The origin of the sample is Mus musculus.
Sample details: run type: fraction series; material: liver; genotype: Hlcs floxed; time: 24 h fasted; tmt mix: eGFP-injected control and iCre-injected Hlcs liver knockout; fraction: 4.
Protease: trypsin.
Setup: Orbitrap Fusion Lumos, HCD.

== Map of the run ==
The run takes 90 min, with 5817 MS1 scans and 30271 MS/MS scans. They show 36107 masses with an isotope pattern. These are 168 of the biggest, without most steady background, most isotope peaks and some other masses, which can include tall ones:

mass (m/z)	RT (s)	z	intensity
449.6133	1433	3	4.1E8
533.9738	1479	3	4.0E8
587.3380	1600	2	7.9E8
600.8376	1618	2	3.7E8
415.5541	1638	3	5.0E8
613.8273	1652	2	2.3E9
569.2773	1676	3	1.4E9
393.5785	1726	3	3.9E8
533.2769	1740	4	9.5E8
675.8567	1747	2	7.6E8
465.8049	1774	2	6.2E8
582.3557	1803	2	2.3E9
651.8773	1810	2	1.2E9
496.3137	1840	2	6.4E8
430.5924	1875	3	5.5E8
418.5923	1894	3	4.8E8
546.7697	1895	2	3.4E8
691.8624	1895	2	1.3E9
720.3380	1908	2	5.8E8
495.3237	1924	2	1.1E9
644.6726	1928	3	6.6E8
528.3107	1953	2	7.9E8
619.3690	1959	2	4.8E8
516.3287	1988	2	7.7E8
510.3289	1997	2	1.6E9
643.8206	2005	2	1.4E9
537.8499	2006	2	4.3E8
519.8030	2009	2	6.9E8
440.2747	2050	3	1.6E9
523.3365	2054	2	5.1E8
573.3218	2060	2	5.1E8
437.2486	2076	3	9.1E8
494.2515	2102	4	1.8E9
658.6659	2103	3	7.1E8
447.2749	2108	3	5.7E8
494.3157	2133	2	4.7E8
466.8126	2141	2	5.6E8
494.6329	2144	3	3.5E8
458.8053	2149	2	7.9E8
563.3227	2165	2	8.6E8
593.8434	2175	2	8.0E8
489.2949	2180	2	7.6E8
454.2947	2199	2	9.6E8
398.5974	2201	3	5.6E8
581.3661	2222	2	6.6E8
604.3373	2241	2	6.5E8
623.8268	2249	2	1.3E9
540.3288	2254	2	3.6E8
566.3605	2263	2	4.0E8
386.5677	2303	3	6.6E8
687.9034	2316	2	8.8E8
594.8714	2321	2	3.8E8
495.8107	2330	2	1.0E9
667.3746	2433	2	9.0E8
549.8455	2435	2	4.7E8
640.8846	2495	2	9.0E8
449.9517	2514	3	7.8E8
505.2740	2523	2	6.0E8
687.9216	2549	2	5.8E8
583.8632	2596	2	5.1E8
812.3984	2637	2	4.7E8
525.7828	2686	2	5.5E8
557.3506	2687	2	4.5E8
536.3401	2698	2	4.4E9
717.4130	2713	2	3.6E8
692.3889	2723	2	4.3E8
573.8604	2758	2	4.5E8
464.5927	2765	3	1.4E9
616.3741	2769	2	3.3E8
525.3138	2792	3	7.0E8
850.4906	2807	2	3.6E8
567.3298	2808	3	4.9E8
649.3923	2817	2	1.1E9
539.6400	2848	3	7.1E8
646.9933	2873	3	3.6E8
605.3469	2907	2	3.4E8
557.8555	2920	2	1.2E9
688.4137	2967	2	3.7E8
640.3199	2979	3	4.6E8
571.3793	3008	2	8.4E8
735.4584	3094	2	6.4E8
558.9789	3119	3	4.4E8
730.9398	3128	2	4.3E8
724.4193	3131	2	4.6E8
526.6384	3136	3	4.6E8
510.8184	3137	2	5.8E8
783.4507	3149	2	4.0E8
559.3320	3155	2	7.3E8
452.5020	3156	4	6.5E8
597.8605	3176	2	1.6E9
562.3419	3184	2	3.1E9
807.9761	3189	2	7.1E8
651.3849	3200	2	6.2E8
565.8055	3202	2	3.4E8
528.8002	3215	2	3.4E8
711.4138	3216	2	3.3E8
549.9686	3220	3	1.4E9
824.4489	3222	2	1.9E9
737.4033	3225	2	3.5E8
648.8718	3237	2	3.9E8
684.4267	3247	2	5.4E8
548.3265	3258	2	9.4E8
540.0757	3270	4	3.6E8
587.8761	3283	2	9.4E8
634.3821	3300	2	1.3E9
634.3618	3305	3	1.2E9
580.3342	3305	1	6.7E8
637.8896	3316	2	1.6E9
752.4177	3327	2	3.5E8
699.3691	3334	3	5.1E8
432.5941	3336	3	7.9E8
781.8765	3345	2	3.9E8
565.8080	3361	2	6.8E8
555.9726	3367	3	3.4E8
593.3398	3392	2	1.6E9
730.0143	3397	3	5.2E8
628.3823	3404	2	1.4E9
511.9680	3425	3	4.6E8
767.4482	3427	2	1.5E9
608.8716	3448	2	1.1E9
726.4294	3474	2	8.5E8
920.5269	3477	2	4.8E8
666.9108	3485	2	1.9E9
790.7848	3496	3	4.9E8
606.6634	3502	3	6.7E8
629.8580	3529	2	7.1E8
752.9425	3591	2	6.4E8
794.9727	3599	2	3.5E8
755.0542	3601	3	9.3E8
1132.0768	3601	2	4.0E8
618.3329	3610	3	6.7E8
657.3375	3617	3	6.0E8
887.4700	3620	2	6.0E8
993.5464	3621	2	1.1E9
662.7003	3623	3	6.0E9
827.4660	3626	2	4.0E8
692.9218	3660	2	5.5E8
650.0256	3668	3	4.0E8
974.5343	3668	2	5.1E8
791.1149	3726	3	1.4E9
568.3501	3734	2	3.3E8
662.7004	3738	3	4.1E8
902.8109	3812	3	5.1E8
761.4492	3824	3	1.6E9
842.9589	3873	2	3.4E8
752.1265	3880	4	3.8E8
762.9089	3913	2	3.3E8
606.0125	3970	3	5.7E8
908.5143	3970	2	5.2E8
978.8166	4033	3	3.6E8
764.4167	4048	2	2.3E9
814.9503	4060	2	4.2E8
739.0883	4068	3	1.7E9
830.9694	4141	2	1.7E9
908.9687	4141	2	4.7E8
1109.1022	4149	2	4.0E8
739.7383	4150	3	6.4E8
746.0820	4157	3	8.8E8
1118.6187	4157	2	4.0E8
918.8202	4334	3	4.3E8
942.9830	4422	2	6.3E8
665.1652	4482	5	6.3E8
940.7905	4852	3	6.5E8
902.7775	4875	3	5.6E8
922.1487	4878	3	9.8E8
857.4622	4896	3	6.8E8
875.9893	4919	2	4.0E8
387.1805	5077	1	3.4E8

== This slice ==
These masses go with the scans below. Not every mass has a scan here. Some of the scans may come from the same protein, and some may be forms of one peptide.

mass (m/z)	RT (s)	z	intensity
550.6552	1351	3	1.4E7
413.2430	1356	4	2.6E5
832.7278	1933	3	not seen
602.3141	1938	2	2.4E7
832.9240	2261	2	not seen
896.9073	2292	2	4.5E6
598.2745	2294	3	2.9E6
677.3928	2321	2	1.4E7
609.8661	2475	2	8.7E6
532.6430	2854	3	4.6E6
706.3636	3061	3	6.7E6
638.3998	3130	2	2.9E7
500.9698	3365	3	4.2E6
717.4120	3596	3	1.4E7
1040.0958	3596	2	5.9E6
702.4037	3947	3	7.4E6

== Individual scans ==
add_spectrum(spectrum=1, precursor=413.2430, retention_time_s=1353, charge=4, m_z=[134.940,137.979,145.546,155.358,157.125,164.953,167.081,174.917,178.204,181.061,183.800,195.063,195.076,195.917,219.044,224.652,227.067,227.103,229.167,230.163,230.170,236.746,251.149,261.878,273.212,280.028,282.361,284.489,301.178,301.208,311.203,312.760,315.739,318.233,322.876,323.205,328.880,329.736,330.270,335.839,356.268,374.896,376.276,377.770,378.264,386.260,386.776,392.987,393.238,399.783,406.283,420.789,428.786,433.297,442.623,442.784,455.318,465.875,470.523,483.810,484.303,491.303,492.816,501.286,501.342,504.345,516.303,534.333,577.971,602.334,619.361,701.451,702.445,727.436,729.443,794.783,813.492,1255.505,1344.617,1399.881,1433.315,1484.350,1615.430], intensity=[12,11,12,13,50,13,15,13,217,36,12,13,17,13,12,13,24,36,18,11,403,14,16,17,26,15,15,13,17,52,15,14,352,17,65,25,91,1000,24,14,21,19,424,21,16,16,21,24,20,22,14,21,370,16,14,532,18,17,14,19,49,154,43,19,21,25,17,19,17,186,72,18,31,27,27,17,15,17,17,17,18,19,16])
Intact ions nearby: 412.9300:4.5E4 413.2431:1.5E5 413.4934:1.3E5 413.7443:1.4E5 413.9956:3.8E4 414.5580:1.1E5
Call: [+229.1629]-AK[+229.1629]PEM[+15.9949]QDK[+229.1629] (confidence 0.99)
Protein: Intersectin-1 (Itsn1, Q9Z0R4)
Annotation:
  376.276 y1
  491.303 y2
  619.361 y3
  301.208 b1
  329.736 b2++
  378.264 b3++
  442.784 b4++
  516.303 b5++
  602.334 y3-NH3
  301.178 y3-H2O++
  273.212 a1
  227.103 internal-PE
  455.318 internal-K[+229.1629]P
  230.170 intact tag

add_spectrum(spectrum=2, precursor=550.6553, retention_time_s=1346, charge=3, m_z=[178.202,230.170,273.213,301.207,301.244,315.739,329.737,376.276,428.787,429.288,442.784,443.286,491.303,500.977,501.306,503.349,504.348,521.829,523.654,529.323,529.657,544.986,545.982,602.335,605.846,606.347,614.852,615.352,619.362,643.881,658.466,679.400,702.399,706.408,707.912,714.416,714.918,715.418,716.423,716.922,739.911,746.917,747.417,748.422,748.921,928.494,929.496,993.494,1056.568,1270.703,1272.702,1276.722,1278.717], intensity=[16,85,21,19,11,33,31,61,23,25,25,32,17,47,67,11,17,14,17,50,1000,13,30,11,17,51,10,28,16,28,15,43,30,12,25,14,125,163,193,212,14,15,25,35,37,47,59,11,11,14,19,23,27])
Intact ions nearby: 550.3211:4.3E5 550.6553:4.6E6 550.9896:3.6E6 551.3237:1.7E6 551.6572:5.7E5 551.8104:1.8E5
The same neutral mass as scan 1, at another charge and at about the same time. Recurring here: scan 1's b1, b2++, b4++, y1, y2 and y3.
Call: [+229.1629]-AK[+229.1629]PEM[+15.9949]QDK[+229.1629] (confidence 0.90)
Protein: Intersectin-1 (Itsn1, Q9Z0R4)
Annotation:
  376.276 y1
  491.303 y2
  619.362 y3
  301.207 b1
  658.466 b2
  329.737 b2++
  442.784 b4++
  602.335 y3-NH3
  702.399 y4-CH4SO
  928.494 y6-CH4SO
  273.213 a1
  529.323 p-CH4SO+++
  230.170 intact tag

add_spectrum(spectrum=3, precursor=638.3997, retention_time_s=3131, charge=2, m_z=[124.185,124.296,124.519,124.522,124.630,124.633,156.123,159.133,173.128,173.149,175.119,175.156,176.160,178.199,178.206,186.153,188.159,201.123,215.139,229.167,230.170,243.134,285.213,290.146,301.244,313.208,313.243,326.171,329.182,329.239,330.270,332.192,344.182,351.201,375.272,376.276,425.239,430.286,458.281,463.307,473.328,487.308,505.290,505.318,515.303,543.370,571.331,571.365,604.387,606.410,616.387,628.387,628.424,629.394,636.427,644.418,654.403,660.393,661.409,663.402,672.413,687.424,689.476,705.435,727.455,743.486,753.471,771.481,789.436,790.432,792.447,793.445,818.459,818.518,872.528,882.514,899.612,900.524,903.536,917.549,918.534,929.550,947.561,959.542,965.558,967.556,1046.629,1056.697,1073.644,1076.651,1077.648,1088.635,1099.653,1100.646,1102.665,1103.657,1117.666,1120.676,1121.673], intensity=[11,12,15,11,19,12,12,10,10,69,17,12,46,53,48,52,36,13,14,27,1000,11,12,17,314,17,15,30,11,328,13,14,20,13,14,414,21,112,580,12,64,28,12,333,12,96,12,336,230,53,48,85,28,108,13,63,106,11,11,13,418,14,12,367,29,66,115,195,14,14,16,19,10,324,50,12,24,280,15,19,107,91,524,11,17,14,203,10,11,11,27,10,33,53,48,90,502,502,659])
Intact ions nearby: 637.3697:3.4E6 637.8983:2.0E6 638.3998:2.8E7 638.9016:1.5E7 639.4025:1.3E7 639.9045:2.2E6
Call: [+229.1629]-VELTVEK[+229.1629] (confidence 0.50) / [+229.1629]-VEITVEK[+229.1629] (confidence 0.50)
Protein: Ganglioside GM2 activator (Gm2a, Q60648) (or a close relative)
Annotation under the best match:
  376.276 y1
  505.318 y2
  604.387 y3
  705.435 y4
  818.518 y5
  947.561 y6
  329.239 b1
  458.281 b2
  571.365 b3
  672.413 b4
  771.481 b5
  900.524 b6
  487.308 y2-H2O
  687.424 y4-H2O
  929.550 y6-H2O
  654.403 b4-H2O
  753.471 b5-H2O
  882.514 b6-H2O
  301.244 a1
  430.286 a2
  543.370 a3
  644.418 a4
  743.486 a5
  872.528 a6
  629.394 p-H2O++
  173.128 internal-TV-CO
  201.123 internal-TV
  215.139 internal-LT
  243.134 internal-EL
  326.171 internal-ELT-H2O
  344.182 internal-ELT
  230.170 intact tag

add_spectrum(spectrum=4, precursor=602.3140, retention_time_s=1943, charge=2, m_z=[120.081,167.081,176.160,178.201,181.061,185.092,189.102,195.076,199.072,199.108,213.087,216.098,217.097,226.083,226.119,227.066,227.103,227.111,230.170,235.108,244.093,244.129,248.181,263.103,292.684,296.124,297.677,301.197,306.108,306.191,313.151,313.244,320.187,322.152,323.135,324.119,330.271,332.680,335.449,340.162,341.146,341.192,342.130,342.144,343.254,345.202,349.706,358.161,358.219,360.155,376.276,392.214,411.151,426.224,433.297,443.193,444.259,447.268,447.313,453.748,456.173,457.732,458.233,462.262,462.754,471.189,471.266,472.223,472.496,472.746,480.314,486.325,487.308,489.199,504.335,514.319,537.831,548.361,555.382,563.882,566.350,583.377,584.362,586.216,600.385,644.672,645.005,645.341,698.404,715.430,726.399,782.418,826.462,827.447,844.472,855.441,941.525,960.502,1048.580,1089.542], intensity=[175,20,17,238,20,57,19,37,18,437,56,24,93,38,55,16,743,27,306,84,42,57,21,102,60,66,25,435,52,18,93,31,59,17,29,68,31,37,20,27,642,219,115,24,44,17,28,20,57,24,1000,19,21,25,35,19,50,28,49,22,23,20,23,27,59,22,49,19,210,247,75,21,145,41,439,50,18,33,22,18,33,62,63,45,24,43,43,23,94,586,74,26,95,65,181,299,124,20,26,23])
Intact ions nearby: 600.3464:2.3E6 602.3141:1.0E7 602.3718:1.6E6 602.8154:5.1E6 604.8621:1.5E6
Call: FDPENPQK[+229.1629] (confidence 0.95)
Protein: Cytochrome P450 CYP4F13 (Cyp4f13, Q99N19)
Annotation:
  376.276 y1
  504.335 y2
  715.430 y4
  358.219 y4++
  844.472 y5
  941.525 y6
  471.266 y6++
  263.103 b2
  360.155 b3
  489.199 b4
  486.325 y2-H2O
  487.308 y2-NH3
  583.377 y3-H2O
  584.362 y3-NH3
  698.404 y4-NH3
  349.706 y4-NH3++
  826.462 y5-H2O
  827.447 y5-NH3
  462.262 y6-H2O++
  462.754 y6-NH3++
  342.144 b3-H2O
  471.189 b4-H2O
  586.216 b5-NH3
  235.108 a2
  323.135 internal-PEN-H2O
  324.119 internal-DPE-H2O
  340.162 internal-NPQ
  341.146 internal-PEN
  342.130 internal-DPE
  456.173 internal-DPEN
  120.081 immonium F
  230.170 intact tag

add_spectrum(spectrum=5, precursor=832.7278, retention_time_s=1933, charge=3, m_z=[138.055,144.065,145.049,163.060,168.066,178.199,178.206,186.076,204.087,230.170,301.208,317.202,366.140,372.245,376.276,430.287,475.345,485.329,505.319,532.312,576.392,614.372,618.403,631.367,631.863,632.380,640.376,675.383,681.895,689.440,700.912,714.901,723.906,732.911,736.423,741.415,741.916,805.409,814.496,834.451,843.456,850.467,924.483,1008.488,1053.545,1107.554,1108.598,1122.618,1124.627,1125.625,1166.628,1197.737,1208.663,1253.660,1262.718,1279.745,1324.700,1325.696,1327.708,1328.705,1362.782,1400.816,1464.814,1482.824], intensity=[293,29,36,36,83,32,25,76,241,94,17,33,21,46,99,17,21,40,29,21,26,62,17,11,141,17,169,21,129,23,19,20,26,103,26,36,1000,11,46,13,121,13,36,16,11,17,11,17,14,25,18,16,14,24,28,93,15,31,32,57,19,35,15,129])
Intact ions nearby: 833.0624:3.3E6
Call: [+229.1629]-SLN[+1216.4229]C[+57.0215]TVK[+229.1629] (confidence 0.90)
Protein: UDP-glucuronosyltransferase 1A9 (Ugt1a9, Q62452)
Annotation:
  376.276 y1
  475.345 y2
  576.392 y3
  736.423 y4
  850.467 y5
  317.202 b1
  430.287 b2
  805.409 b5
  138.055 HexNAc fragment
  144.065 HexNAc fragment
  168.066 HexNAc-2H2O
  186.076 HexNAc-H2O
  204.087 HexNAc
  366.140 HexHexNAc
  640.376 Y0++
  741.916 Y1++
  843.456 Y2++
  924.483 Y3++
  1279.745 Y0
  1482.824 Y1
  230.170 intact tag

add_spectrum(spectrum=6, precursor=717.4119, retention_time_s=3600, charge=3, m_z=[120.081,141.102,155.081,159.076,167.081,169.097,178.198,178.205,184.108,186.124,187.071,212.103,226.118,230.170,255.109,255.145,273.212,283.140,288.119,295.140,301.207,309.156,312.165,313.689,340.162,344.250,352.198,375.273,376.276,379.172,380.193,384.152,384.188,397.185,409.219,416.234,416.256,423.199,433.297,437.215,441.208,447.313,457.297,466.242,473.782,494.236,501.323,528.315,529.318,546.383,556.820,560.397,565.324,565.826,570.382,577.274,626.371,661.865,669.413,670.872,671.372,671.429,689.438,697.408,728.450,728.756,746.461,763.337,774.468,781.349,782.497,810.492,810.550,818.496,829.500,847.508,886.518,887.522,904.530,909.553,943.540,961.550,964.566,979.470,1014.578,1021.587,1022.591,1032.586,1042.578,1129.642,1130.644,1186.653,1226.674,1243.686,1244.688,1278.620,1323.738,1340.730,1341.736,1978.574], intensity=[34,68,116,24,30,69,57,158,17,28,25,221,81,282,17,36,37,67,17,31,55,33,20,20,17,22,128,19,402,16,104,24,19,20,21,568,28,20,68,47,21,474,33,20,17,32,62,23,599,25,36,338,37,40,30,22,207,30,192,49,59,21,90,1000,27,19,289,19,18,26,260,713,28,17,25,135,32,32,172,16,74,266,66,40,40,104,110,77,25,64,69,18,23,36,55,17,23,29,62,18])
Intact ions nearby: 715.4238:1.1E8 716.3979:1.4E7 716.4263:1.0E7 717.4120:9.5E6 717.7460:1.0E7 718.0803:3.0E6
Call: [+229.1629]-ADLPALPGGPAGGTGELAK[+229.1629] (confidence 0.99)
Protein: Endonuclease G, mitochondrial (Endog, O08600)
Annotation:
  376.276 y1
  447.313 y2
  560.397 y3
  689.438 y4
  746.461 y5
  847.508 y6
  904.530 y7
  961.550 y8
  1032.586 y9
  1129.642 y10
  565.324 y10++
  1186.653 y11
  1243.686 y12
  1340.730 y13
  670.872 y13++
  301.207 b1
  416.234 b2
  529.318 b3
  626.371 b4
  697.408 b5
  810.492 b6
  964.566 b8
  1021.587 b9
  671.429 y4-H2O
  728.450 y5-H2O
  829.500 y6-H2O
  886.518 y7-H2O
  943.540 y8-H2O
  1014.578 y9-H2O
  661.865 y13-H2O++
  273.212 a1
  501.323 a3
  669.413 a5
  782.497 a6
  141.102 internal-PA-CO
  155.081 internal-PG
  159.076 internal-GT
  169.097 internal-PA
  187.071 internal-GE
  212.103 internal-PGG
  226.118 internal-GPA
  283.140 internal-GGPA
  288.119 internal-TGE
  309.156 internal-PGGP
  380.193 internal-PGGPA
  384.188 internal-PAGGT
  437.215 internal-PGGPAG
  441.208 internal-PAGGTG
  230.170 intact tag
  565.826 y10++ iso1
  671.372 y13++ iso1
  887.522 y7-H2O iso1
  1022.591 b9 iso1
  1130.644 y10 iso1
  1244.688 y12 iso1

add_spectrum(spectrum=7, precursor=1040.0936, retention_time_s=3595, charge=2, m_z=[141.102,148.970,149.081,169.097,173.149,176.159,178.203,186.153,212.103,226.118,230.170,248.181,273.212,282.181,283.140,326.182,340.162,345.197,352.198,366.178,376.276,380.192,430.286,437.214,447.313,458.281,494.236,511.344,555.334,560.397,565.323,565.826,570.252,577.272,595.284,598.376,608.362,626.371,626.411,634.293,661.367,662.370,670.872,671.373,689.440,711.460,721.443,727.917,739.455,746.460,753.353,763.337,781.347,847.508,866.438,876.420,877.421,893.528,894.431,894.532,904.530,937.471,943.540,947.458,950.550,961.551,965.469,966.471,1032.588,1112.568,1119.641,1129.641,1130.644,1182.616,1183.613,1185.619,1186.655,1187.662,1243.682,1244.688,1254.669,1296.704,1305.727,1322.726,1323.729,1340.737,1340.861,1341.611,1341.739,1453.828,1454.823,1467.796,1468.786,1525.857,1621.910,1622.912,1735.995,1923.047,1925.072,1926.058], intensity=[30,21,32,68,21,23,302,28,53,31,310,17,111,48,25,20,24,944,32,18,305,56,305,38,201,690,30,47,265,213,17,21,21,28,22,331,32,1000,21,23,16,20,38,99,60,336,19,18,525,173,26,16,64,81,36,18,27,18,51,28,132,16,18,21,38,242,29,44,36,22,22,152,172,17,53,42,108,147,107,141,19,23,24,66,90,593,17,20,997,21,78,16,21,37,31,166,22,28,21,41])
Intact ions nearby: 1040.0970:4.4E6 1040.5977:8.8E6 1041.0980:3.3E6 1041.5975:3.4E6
Against scan 6, the neutral mass is about 71.04 Da lighter. The two peak together, so the shorter may have broken off the longer in the ion source. The peaks in common include that scan's y8, y9, y10, y10++, y11, y12, y13 and y13++. Shifted by that mass: that scan's b2 to 345.197 (b1 here), b3 to 458.281 (b2 here), b4 to 555.334 (b3 here), b5 to 626.371 (b4 here), b6 to 739.455 (b5 here).
Call: [+229.1629]-DLPALPGGPAGGTGELAK[+229.1629] (confidence 0.99)
Protein: Endonuclease G, mitochondrial (Endog, O08600)
Annotation:
  376.276 y1
  447.313 y2
  560.397 y3
  689.440 y4
  746.460 y5
  847.508 y6
  904.530 y7
  961.551 y8
  1032.588 y9
  1129.641 y10
  565.323 y10++
  1186.655 y11
  1243.682 y12
  1340.737 y13
  670.872 y13++
  1453.828 y14
  1621.910 y16
  345.197 b1
  458.281 b2
  555.334 b3
  626.371 b4
  739.455 b5
  893.528 b7
  950.550 b8
  943.540 y8-H2O
  1322.726 y13-H2O
  608.362 b4-H2O
  721.443 b5-H2O
  430.286 a2
  598.376 a4
  711.460 a5
  141.102 internal-PA-CO
  169.097 internal-PA
  212.103 internal-PGG
  226.118 internal-GPA
  282.181 internal-LPA
  283.140 internal-GGPA
  380.192 internal-PGGPA
  437.214 internal-PGGPAG
  230.170 intact tag
  565.826 y10++ iso1
  1130.644 y10 iso1
  1187.662 y11 iso1
  1244.688 y12 iso1
  1323.729 y13-H2O iso1

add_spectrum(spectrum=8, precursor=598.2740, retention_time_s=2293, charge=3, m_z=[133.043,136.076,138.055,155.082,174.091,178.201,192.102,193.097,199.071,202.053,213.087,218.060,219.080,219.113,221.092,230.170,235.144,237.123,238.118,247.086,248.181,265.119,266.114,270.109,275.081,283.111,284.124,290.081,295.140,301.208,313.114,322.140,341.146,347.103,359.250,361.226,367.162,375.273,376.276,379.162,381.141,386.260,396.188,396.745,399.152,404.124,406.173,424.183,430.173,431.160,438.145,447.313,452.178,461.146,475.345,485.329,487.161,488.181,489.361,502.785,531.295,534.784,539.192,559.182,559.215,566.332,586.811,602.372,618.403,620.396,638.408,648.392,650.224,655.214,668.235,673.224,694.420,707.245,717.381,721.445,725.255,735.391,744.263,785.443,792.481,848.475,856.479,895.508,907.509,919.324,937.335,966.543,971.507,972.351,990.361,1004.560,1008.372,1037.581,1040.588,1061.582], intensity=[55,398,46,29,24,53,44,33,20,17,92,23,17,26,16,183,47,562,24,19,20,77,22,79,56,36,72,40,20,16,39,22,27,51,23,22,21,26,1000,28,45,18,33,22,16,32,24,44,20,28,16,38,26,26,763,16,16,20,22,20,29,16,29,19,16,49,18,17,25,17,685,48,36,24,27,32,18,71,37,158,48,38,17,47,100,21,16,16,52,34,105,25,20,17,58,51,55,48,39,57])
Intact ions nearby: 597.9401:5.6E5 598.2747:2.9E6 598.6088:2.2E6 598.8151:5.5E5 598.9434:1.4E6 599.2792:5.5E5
Call: TYGGC[+57.0215]EGPDAM[+15.9949]YVK[+229.1629] (confidence 0.99)
Protein: Elongin-C (Eloc, P83940)
Annotation:
  376.276 y1
  475.345 y2
  638.408 y3
  785.443 y4
  856.479 y5
  971.507 y6
  534.784 y7++
  265.119 b2
  322.140 b3
  379.162 b4
  539.192 b5
  668.235 b6
  725.255 b7
  937.335 b9
  1008.372 b10
  359.250 y1-NH3
  620.396 y3-H2O
  721.445 y4-CH4SO
  792.481 y5-CH4SO
  907.509 y6-CH4SO
  1004.560 y7-CH4SO
  502.785 y7-CH4SO++
  1061.582 y8-CH4SO
  650.224 b6-H2O
  707.245 b7-H2O
  919.324 b9-H2O
  990.361 b10-H2O
  237.123 a2
  155.082 internal-GP
  193.097 internal-YG-CO
  213.087 internal-PD
  218.060 internal-GC[+57.0215]
  219.080 internal-AM[+15.9949]
  221.092 internal-YG
  266.114 internal-EGP-H2O
  270.109 internal-GPD
  275.081 internal-GGC[+57.0215]
  284.124 internal-EGP
  290.081 internal-C[+57.0215]E
  341.146 internal-GPDA
  347.103 internal-GC[+57.0215]E
  399.152 internal-EGPD
  404.124 internal-GGC[+57.0215]E
  431.160 internal-PDAM[+15.9949]
  438.145 internal-YGGC[+57.0215]
  133.043 immonium C(cam)
  136.076 immonium Y
  230.170 intact tag

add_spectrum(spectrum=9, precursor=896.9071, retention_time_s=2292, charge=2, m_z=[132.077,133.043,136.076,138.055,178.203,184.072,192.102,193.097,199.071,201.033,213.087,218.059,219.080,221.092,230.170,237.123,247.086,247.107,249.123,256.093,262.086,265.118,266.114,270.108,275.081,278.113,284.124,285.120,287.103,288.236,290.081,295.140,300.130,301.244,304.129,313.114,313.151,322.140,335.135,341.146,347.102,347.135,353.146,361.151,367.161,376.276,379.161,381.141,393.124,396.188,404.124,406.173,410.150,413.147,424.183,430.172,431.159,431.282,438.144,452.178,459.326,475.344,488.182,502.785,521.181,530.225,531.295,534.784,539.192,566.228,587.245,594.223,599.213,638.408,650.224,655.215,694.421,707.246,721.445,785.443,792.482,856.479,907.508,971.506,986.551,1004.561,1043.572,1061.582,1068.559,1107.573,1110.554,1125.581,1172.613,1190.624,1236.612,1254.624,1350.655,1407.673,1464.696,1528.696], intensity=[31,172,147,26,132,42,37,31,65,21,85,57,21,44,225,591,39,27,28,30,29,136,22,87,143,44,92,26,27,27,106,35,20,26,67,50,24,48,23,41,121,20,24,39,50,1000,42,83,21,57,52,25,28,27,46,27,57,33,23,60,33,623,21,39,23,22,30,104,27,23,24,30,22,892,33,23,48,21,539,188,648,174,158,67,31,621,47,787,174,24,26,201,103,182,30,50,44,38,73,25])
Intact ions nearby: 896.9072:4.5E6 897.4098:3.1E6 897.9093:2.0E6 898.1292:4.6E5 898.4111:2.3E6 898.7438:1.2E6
Same neutral mass as scan 8, in a different charge state and at about the same time. Recurring here: that scan's b5, y1, y2, y3, y4, y5, y6 and y7++.
Call: TYGGC[+57.0215]EGPDAM[+15.9949]YVK[+229.1629] (confidence 0.99)
Protein: Elongin-C (Eloc, P83940)
Annotation:
  376.276 y1
  475.344 y2
  638.408 y3
  785.443 y4
  856.479 y5
  971.506 y6
  1068.559 y7
  534.784 y7++
  1125.581 y8
  1254.624 y9
  1528.696 y12
  265.118 b2
  322.140 b3
  379.161 b4
  539.192 b5
  721.445 y4-CH4SO
  792.482 y5-CH4SO
  907.508 y6-CH4SO
  1004.561 y7-CH4SO
  502.785 y7-CH4SO++
  1061.582 y8-CH4SO
  1107.573 y8-H2O
  1190.624 y9-CH4SO
  1236.612 y9-H2O
  1350.655 y10-CH4SO
  1407.673 y11-CH4SO
  1464.696 y12-CH4SO
  247.107 b2-H2O
  304.129 b3-H2O
  361.151 b4-H2O
  521.181 b5-H2O
  650.224 b6-H2O
  707.246 b7-H2O
  237.123 a2
  193.097 internal-YG-CO
  213.087 internal-PD
  218.059 internal-GC[+57.0215]
  219.080 internal-AM[+15.9949]
  221.092 internal-YG
  262.086 internal-C[+57.0215]E-CO
  266.114 internal-EGP-H2O
  270.108 internal-GPD
  275.081 internal-GGC[+57.0215]
  278.113 internal-YGG
  284.124 internal-EGP
  290.081 internal-C[+57.0215]E
  341.146 internal-GPDA
  347.102 internal-GC[+57.0215]E
  404.124 internal-GGC[+57.0215]E
  431.159 internal-PDAM[+15.9949]
  438.144 internal-YGGC[+57.0215]
  594.223 internal-PDAM[+15.9949]Y
  133.043 immonium C(cam)
  136.076 immonium Y
  230.170 intact tag

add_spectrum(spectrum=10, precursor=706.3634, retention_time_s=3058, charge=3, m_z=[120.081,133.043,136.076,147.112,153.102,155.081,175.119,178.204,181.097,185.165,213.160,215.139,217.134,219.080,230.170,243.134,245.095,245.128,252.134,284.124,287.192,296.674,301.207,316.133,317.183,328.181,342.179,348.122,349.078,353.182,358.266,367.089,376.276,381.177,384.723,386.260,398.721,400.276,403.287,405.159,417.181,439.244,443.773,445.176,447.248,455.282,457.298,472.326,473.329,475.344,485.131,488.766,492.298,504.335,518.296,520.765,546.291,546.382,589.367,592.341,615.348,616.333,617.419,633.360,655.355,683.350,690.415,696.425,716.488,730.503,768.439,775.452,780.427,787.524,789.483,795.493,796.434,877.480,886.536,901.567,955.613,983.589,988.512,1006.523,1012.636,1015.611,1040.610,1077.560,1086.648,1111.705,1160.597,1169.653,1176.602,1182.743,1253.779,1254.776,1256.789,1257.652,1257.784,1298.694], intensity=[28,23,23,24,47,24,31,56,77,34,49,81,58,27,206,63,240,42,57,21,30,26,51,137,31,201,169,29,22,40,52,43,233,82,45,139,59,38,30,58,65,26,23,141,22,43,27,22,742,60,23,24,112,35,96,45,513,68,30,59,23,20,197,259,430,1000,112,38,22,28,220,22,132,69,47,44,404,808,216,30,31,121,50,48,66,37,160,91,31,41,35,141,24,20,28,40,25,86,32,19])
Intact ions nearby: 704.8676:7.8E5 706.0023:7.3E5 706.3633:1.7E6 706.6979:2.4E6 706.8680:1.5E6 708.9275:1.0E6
Call: [+229.1629]-GVC[+57.0215]HIPM[+15.9949]AEPFC[+57.0215]PK[+229.1629] (confidence 0.99)
Protein: S-methyl-5'-thioadenosine phosphorylase (Mtap, Q9CQ65)
Annotation:
  376.276 y1
  473.329 y2
  633.360 y3
  317.183 y3++
  780.427 y4
  877.480 y5
  439.244 y5++
  1006.523 y6
  1077.560 y7
  287.192 b1
  386.260 b2
  546.291 b3
  683.350 b4
  342.179 b4++
  796.434 b5
  398.721 b5++
  447.248 b6++
  520.765 b7++
  615.348 y3-H2O
  616.333 y3-NH3
  988.512 y6-H2O
  1160.597 y8-CH4SO
  1257.652 y9-CH4SO
  1176.602 b9-CH4SO
  358.266 a2
  518.296 a3
  655.355 a4
  768.439 a5
  217.134 internal-PF-CO
  219.080 internal-M[+15.9949]A
  245.095 internal-PM[+15.9949]
  245.128 internal-PF
  316.133 internal-PM[+15.9949]A
  348.122 internal-M[+15.9949]AE
  405.159 internal-PFC[+57.0215]
  445.176 internal-PM[+15.9949]AE
  120.081 immonium F
  133.043 immonium C(cam)
  230.170 intact tag

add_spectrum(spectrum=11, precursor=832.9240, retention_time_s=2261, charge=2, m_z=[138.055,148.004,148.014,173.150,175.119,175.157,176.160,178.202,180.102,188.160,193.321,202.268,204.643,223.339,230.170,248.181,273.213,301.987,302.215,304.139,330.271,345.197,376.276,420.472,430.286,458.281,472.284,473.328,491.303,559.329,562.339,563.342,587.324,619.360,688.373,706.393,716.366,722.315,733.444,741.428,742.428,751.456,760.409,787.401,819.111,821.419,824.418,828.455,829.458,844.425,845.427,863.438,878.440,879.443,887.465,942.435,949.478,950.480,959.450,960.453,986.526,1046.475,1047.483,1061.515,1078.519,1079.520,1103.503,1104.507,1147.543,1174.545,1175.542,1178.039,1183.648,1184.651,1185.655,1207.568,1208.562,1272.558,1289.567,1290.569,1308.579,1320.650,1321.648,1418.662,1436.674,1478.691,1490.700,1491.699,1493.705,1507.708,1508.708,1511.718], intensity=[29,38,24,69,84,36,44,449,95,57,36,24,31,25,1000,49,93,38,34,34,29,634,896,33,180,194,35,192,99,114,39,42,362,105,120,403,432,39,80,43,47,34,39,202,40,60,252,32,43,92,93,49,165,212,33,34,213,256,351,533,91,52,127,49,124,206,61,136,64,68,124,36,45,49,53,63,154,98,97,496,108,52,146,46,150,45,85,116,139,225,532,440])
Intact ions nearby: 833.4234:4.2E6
Call: [+229.1629]-DLEEAGDSGADK[+229.1629] (confidence 0.99)
Protein: Golgi-specific brefeldin A-resistance guanine nucleotide exchange factor 1 (Gbf1, Q6DFZ1)
Annotation:
  376.276 y1
  491.303 y2
  562.339 y3
  619.360 y4
  706.393 y5
  821.419 y6
  878.440 y7
  949.478 y8
  1078.519 y9
  1207.568 y10
  1320.650 y11
  345.197 b1
  458.281 b2
  587.324 b3
  716.366 b4
  787.401 b5
  844.425 b6
  959.450 b7
  1046.475 b8
  1103.503 b9
  1174.545 b10
  1289.567 b11
  430.286 a2
  559.329 a3
  688.373 a4
  230.170 intact tag
  845.427 b6 iso1
  950.480 y8 iso1

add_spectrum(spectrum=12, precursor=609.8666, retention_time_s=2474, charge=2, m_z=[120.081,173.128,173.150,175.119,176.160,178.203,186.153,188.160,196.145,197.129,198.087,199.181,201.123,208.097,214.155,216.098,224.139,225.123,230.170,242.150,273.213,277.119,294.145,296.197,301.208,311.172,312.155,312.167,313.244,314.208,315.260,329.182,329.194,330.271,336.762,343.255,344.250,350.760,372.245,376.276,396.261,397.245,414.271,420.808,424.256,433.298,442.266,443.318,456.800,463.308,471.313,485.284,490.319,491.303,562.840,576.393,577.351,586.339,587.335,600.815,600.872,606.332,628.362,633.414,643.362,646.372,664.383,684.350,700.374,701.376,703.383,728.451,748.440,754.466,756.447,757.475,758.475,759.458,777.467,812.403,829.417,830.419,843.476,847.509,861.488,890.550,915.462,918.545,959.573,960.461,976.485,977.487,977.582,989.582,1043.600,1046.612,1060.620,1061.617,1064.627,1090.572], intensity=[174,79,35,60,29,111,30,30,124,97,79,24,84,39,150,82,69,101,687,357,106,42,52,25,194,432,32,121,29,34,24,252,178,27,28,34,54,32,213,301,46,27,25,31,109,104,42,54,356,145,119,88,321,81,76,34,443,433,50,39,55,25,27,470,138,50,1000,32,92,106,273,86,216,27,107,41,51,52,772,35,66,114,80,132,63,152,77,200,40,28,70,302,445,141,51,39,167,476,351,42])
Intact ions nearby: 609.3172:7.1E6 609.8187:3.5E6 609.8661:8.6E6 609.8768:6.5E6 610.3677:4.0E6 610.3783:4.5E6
Call: IQSILSSGGK[+229.1629] (confidence 0.99)
Protein: Ganglioside GM2 activator (Gm2a, Q60648)
Annotation:
  376.276 y1
  433.298 y2
  490.319 y3
  577.351 y4
  664.383 y5
  777.467 y6
  890.550 y7
  977.582 y8
  242.150 b2
  329.182 b3
  442.266 b4
  646.372 y5-H2O
  759.458 y6-H2O
  959.573 y8-H2O
  224.139 b2-H2O
  225.123 b2-NH3
  311.172 b3-H2O
  312.155 b3-NH3
  424.256 b4-H2O
  214.155 a2
  414.271 a4
  296.197 internal-SIL-H2O
  314.208 internal-SIL
  230.170 intact tag

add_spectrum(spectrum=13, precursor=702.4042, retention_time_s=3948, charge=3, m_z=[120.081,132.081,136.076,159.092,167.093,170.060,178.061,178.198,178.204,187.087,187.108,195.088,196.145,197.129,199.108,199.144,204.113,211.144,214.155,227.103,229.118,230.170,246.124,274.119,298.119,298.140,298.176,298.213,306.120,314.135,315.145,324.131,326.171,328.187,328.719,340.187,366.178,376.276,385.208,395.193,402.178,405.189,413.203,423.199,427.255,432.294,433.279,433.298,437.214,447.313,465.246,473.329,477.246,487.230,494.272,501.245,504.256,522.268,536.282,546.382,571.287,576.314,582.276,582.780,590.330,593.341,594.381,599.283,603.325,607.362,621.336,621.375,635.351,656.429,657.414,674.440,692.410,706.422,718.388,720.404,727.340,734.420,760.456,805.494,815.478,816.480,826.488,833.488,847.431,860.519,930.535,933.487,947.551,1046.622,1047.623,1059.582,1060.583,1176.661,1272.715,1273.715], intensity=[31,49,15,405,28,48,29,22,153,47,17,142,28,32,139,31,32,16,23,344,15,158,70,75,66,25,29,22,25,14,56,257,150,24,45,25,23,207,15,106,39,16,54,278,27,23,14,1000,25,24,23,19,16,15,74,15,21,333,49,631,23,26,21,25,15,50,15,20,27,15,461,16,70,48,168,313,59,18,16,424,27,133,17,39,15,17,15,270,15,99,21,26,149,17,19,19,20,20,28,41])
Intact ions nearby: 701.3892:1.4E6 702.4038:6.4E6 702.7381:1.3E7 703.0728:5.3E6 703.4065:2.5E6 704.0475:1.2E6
Call: GHEVVVVIPEVSWQLGK[+229.1629] (confidence 0.99)
Protein: UDP-glucuronosyltransferase 1A9 (Ugt1a9, Q62452)
Annotation:
  376.276 y1
  433.298 y2
  546.382 y3
  674.440 y4
  860.519 y5
  947.551 y6
  1046.622 y7
  1272.715 y9
  195.088 b2
  324.131 b3
  423.199 b4
  522.268 b5
  621.336 b6
  720.404 b7
  833.488 b8
  930.535 b9
  1059.582 b10
  656.429 y4-H2O
  657.414 y4-NH3
  734.420 y11-NH3++
  306.120 b3-H2O
  405.189 b4-H2O
  504.256 b5-H2O
  603.325 b6-H2O
  815.478 b8-H2O
  167.093 a2
  494.272 a5
  593.341 a6
  692.410 a7
  805.494 a8
  187.108 internal-VS
  199.108 internal-PE-CO
  199.144 internal-VV
  211.144 internal-IP
  227.103 internal-PE
  229.118 internal-EV
  246.124 internal-SW-CO
  274.119 internal-SW
  298.213 internal-VVV
  315.145 internal-WQ
  326.171 internal-PEV
  328.187 internal-EVV
  340.187 internal-IPE
  366.178 internal-HEV
  402.178 internal-SWQ
  413.203 internal-PEVS
  427.255 internal-EVVV
  465.246 internal-HEVV
  501.245 internal-VSWQ
  599.283 internal-PEVSW
  727.340 internal-PEVSWQ
  159.092 immonium W
  230.170 intact tag
  1047.623 y7 iso1
  1060.583 b10 iso1
  1273.715 y9 iso1

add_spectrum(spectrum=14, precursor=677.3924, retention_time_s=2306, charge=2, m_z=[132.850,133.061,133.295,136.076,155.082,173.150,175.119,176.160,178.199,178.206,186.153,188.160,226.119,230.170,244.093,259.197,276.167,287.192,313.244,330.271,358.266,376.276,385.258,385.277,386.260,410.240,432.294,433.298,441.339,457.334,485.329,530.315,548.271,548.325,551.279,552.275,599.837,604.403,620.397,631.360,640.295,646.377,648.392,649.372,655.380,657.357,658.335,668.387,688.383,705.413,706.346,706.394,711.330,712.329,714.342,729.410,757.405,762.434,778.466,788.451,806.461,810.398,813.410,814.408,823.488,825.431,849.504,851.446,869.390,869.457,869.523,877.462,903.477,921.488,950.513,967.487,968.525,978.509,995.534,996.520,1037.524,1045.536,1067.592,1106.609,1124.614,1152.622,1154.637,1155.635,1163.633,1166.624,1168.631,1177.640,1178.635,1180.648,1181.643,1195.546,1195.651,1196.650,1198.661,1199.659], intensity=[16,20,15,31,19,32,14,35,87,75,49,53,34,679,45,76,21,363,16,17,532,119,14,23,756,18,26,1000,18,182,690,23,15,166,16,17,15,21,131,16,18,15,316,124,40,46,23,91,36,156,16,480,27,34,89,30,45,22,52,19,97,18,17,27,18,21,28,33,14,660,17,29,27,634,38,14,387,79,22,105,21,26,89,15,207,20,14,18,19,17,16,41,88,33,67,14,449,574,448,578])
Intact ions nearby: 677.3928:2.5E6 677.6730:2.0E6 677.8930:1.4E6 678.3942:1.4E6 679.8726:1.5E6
Call: [+229.1629]-GVVYGTDGK[+229.1629] (confidence 0.99)
Protein: Caspase-8 (Casp8, O89110)
Annotation:
  376.276 y1
  433.298 y2
  548.325 y3
  649.372 y4
  706.394 y5
  869.457 y6
  968.525 y7
  1067.592 y8
  287.192 b1
  386.260 b2
  485.329 b3
  648.392 b4
  705.413 b5
  806.461 b6
  921.488 b7
  978.509 b8
  530.315 y3-H2O
  631.360 y4-H2O
  688.383 y5-H2O
  851.446 y6-H2O
  950.513 y7-H2O
  788.451 b6-H2O
  903.477 b7-H2O
  259.197 a1
  358.266 a2
  457.334 a3
  620.397 a4
  778.466 a6
  668.387 p-H2O++
  136.076 immonium Y
  230.170 intact tag

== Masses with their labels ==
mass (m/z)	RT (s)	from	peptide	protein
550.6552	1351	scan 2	[+229.1629]-AK[+229.1629]PEM[+15.9949]QDK[+229.1629]	Itsn1
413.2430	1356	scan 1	[+229.1629]-AK[+229.1629]PEM[+15.9949]QDK[+229.1629]	Itsn1
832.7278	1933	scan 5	[+229.1629]-SLN[+1216.4229]C[+57.0215]TVK[+229.1629]	Ugt1a9
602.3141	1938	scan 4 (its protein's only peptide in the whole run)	FDPENPQK[+229.1629]	Cyp4f13 (rests on one peptide)
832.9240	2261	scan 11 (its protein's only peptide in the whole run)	[+229.1629]-DLEEAGDSGADK[+229.1629]	Gbf1 (rests on one peptide)
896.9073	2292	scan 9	TYGGC[+57.0215]EGPDAM[+15.9949]YVK[+229.1629]	Eloc
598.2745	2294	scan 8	TYGGC[+57.0215]EGPDAM[+15.9949]YVK[+229.1629]	Eloc
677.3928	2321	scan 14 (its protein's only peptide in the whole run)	[+229.1629]-GVVYGTDGK[+229.1629]	Casp8 (rests on one peptide)
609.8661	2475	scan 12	IQSILSSGGK[+229.1629]	Gm2a
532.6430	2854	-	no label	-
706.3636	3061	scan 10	[+229.1629]-GVC[+57.0215]HIPM[+15.9949]AEPFC[+57.0215]PK[+229.1629]	Mtap
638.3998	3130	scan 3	[+229.1629]-VELTVEK[+229.1629] (I or L uncertain)	Gm2a (or a close relative)
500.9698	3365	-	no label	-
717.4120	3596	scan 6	[+229.1629]-ADLPALPGGPAGGTGELAK[+229.1629]	Endog
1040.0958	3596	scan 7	[+229.1629]-DLPALPGGPAGGTGELAK[+229.1629]	Endog
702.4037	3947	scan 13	GHEVVVVIPEVSWQLGK[+229.1629]	Ugt1a9

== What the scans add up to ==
- Scans 3 and 12: 2 peptides of Ganglioside GM2 activator (Gm2a, Q60648). These scans cover residues 82-88 and 170-179 of its 193 residues. 1 of the peptides could also come from a close relative.
- Scans 5 and 13: 2 peptides of UDP-glucuronosyltransferase 1A9 (Ugt1a9, Q62452). These scans cover residues 50-73 of its 528 residues.
- Scans 6 and 7: 2 peptides of Endonuclease G, mitochondrial (Endog, O08600). These scans cover residues 45-63 of its 294 residues.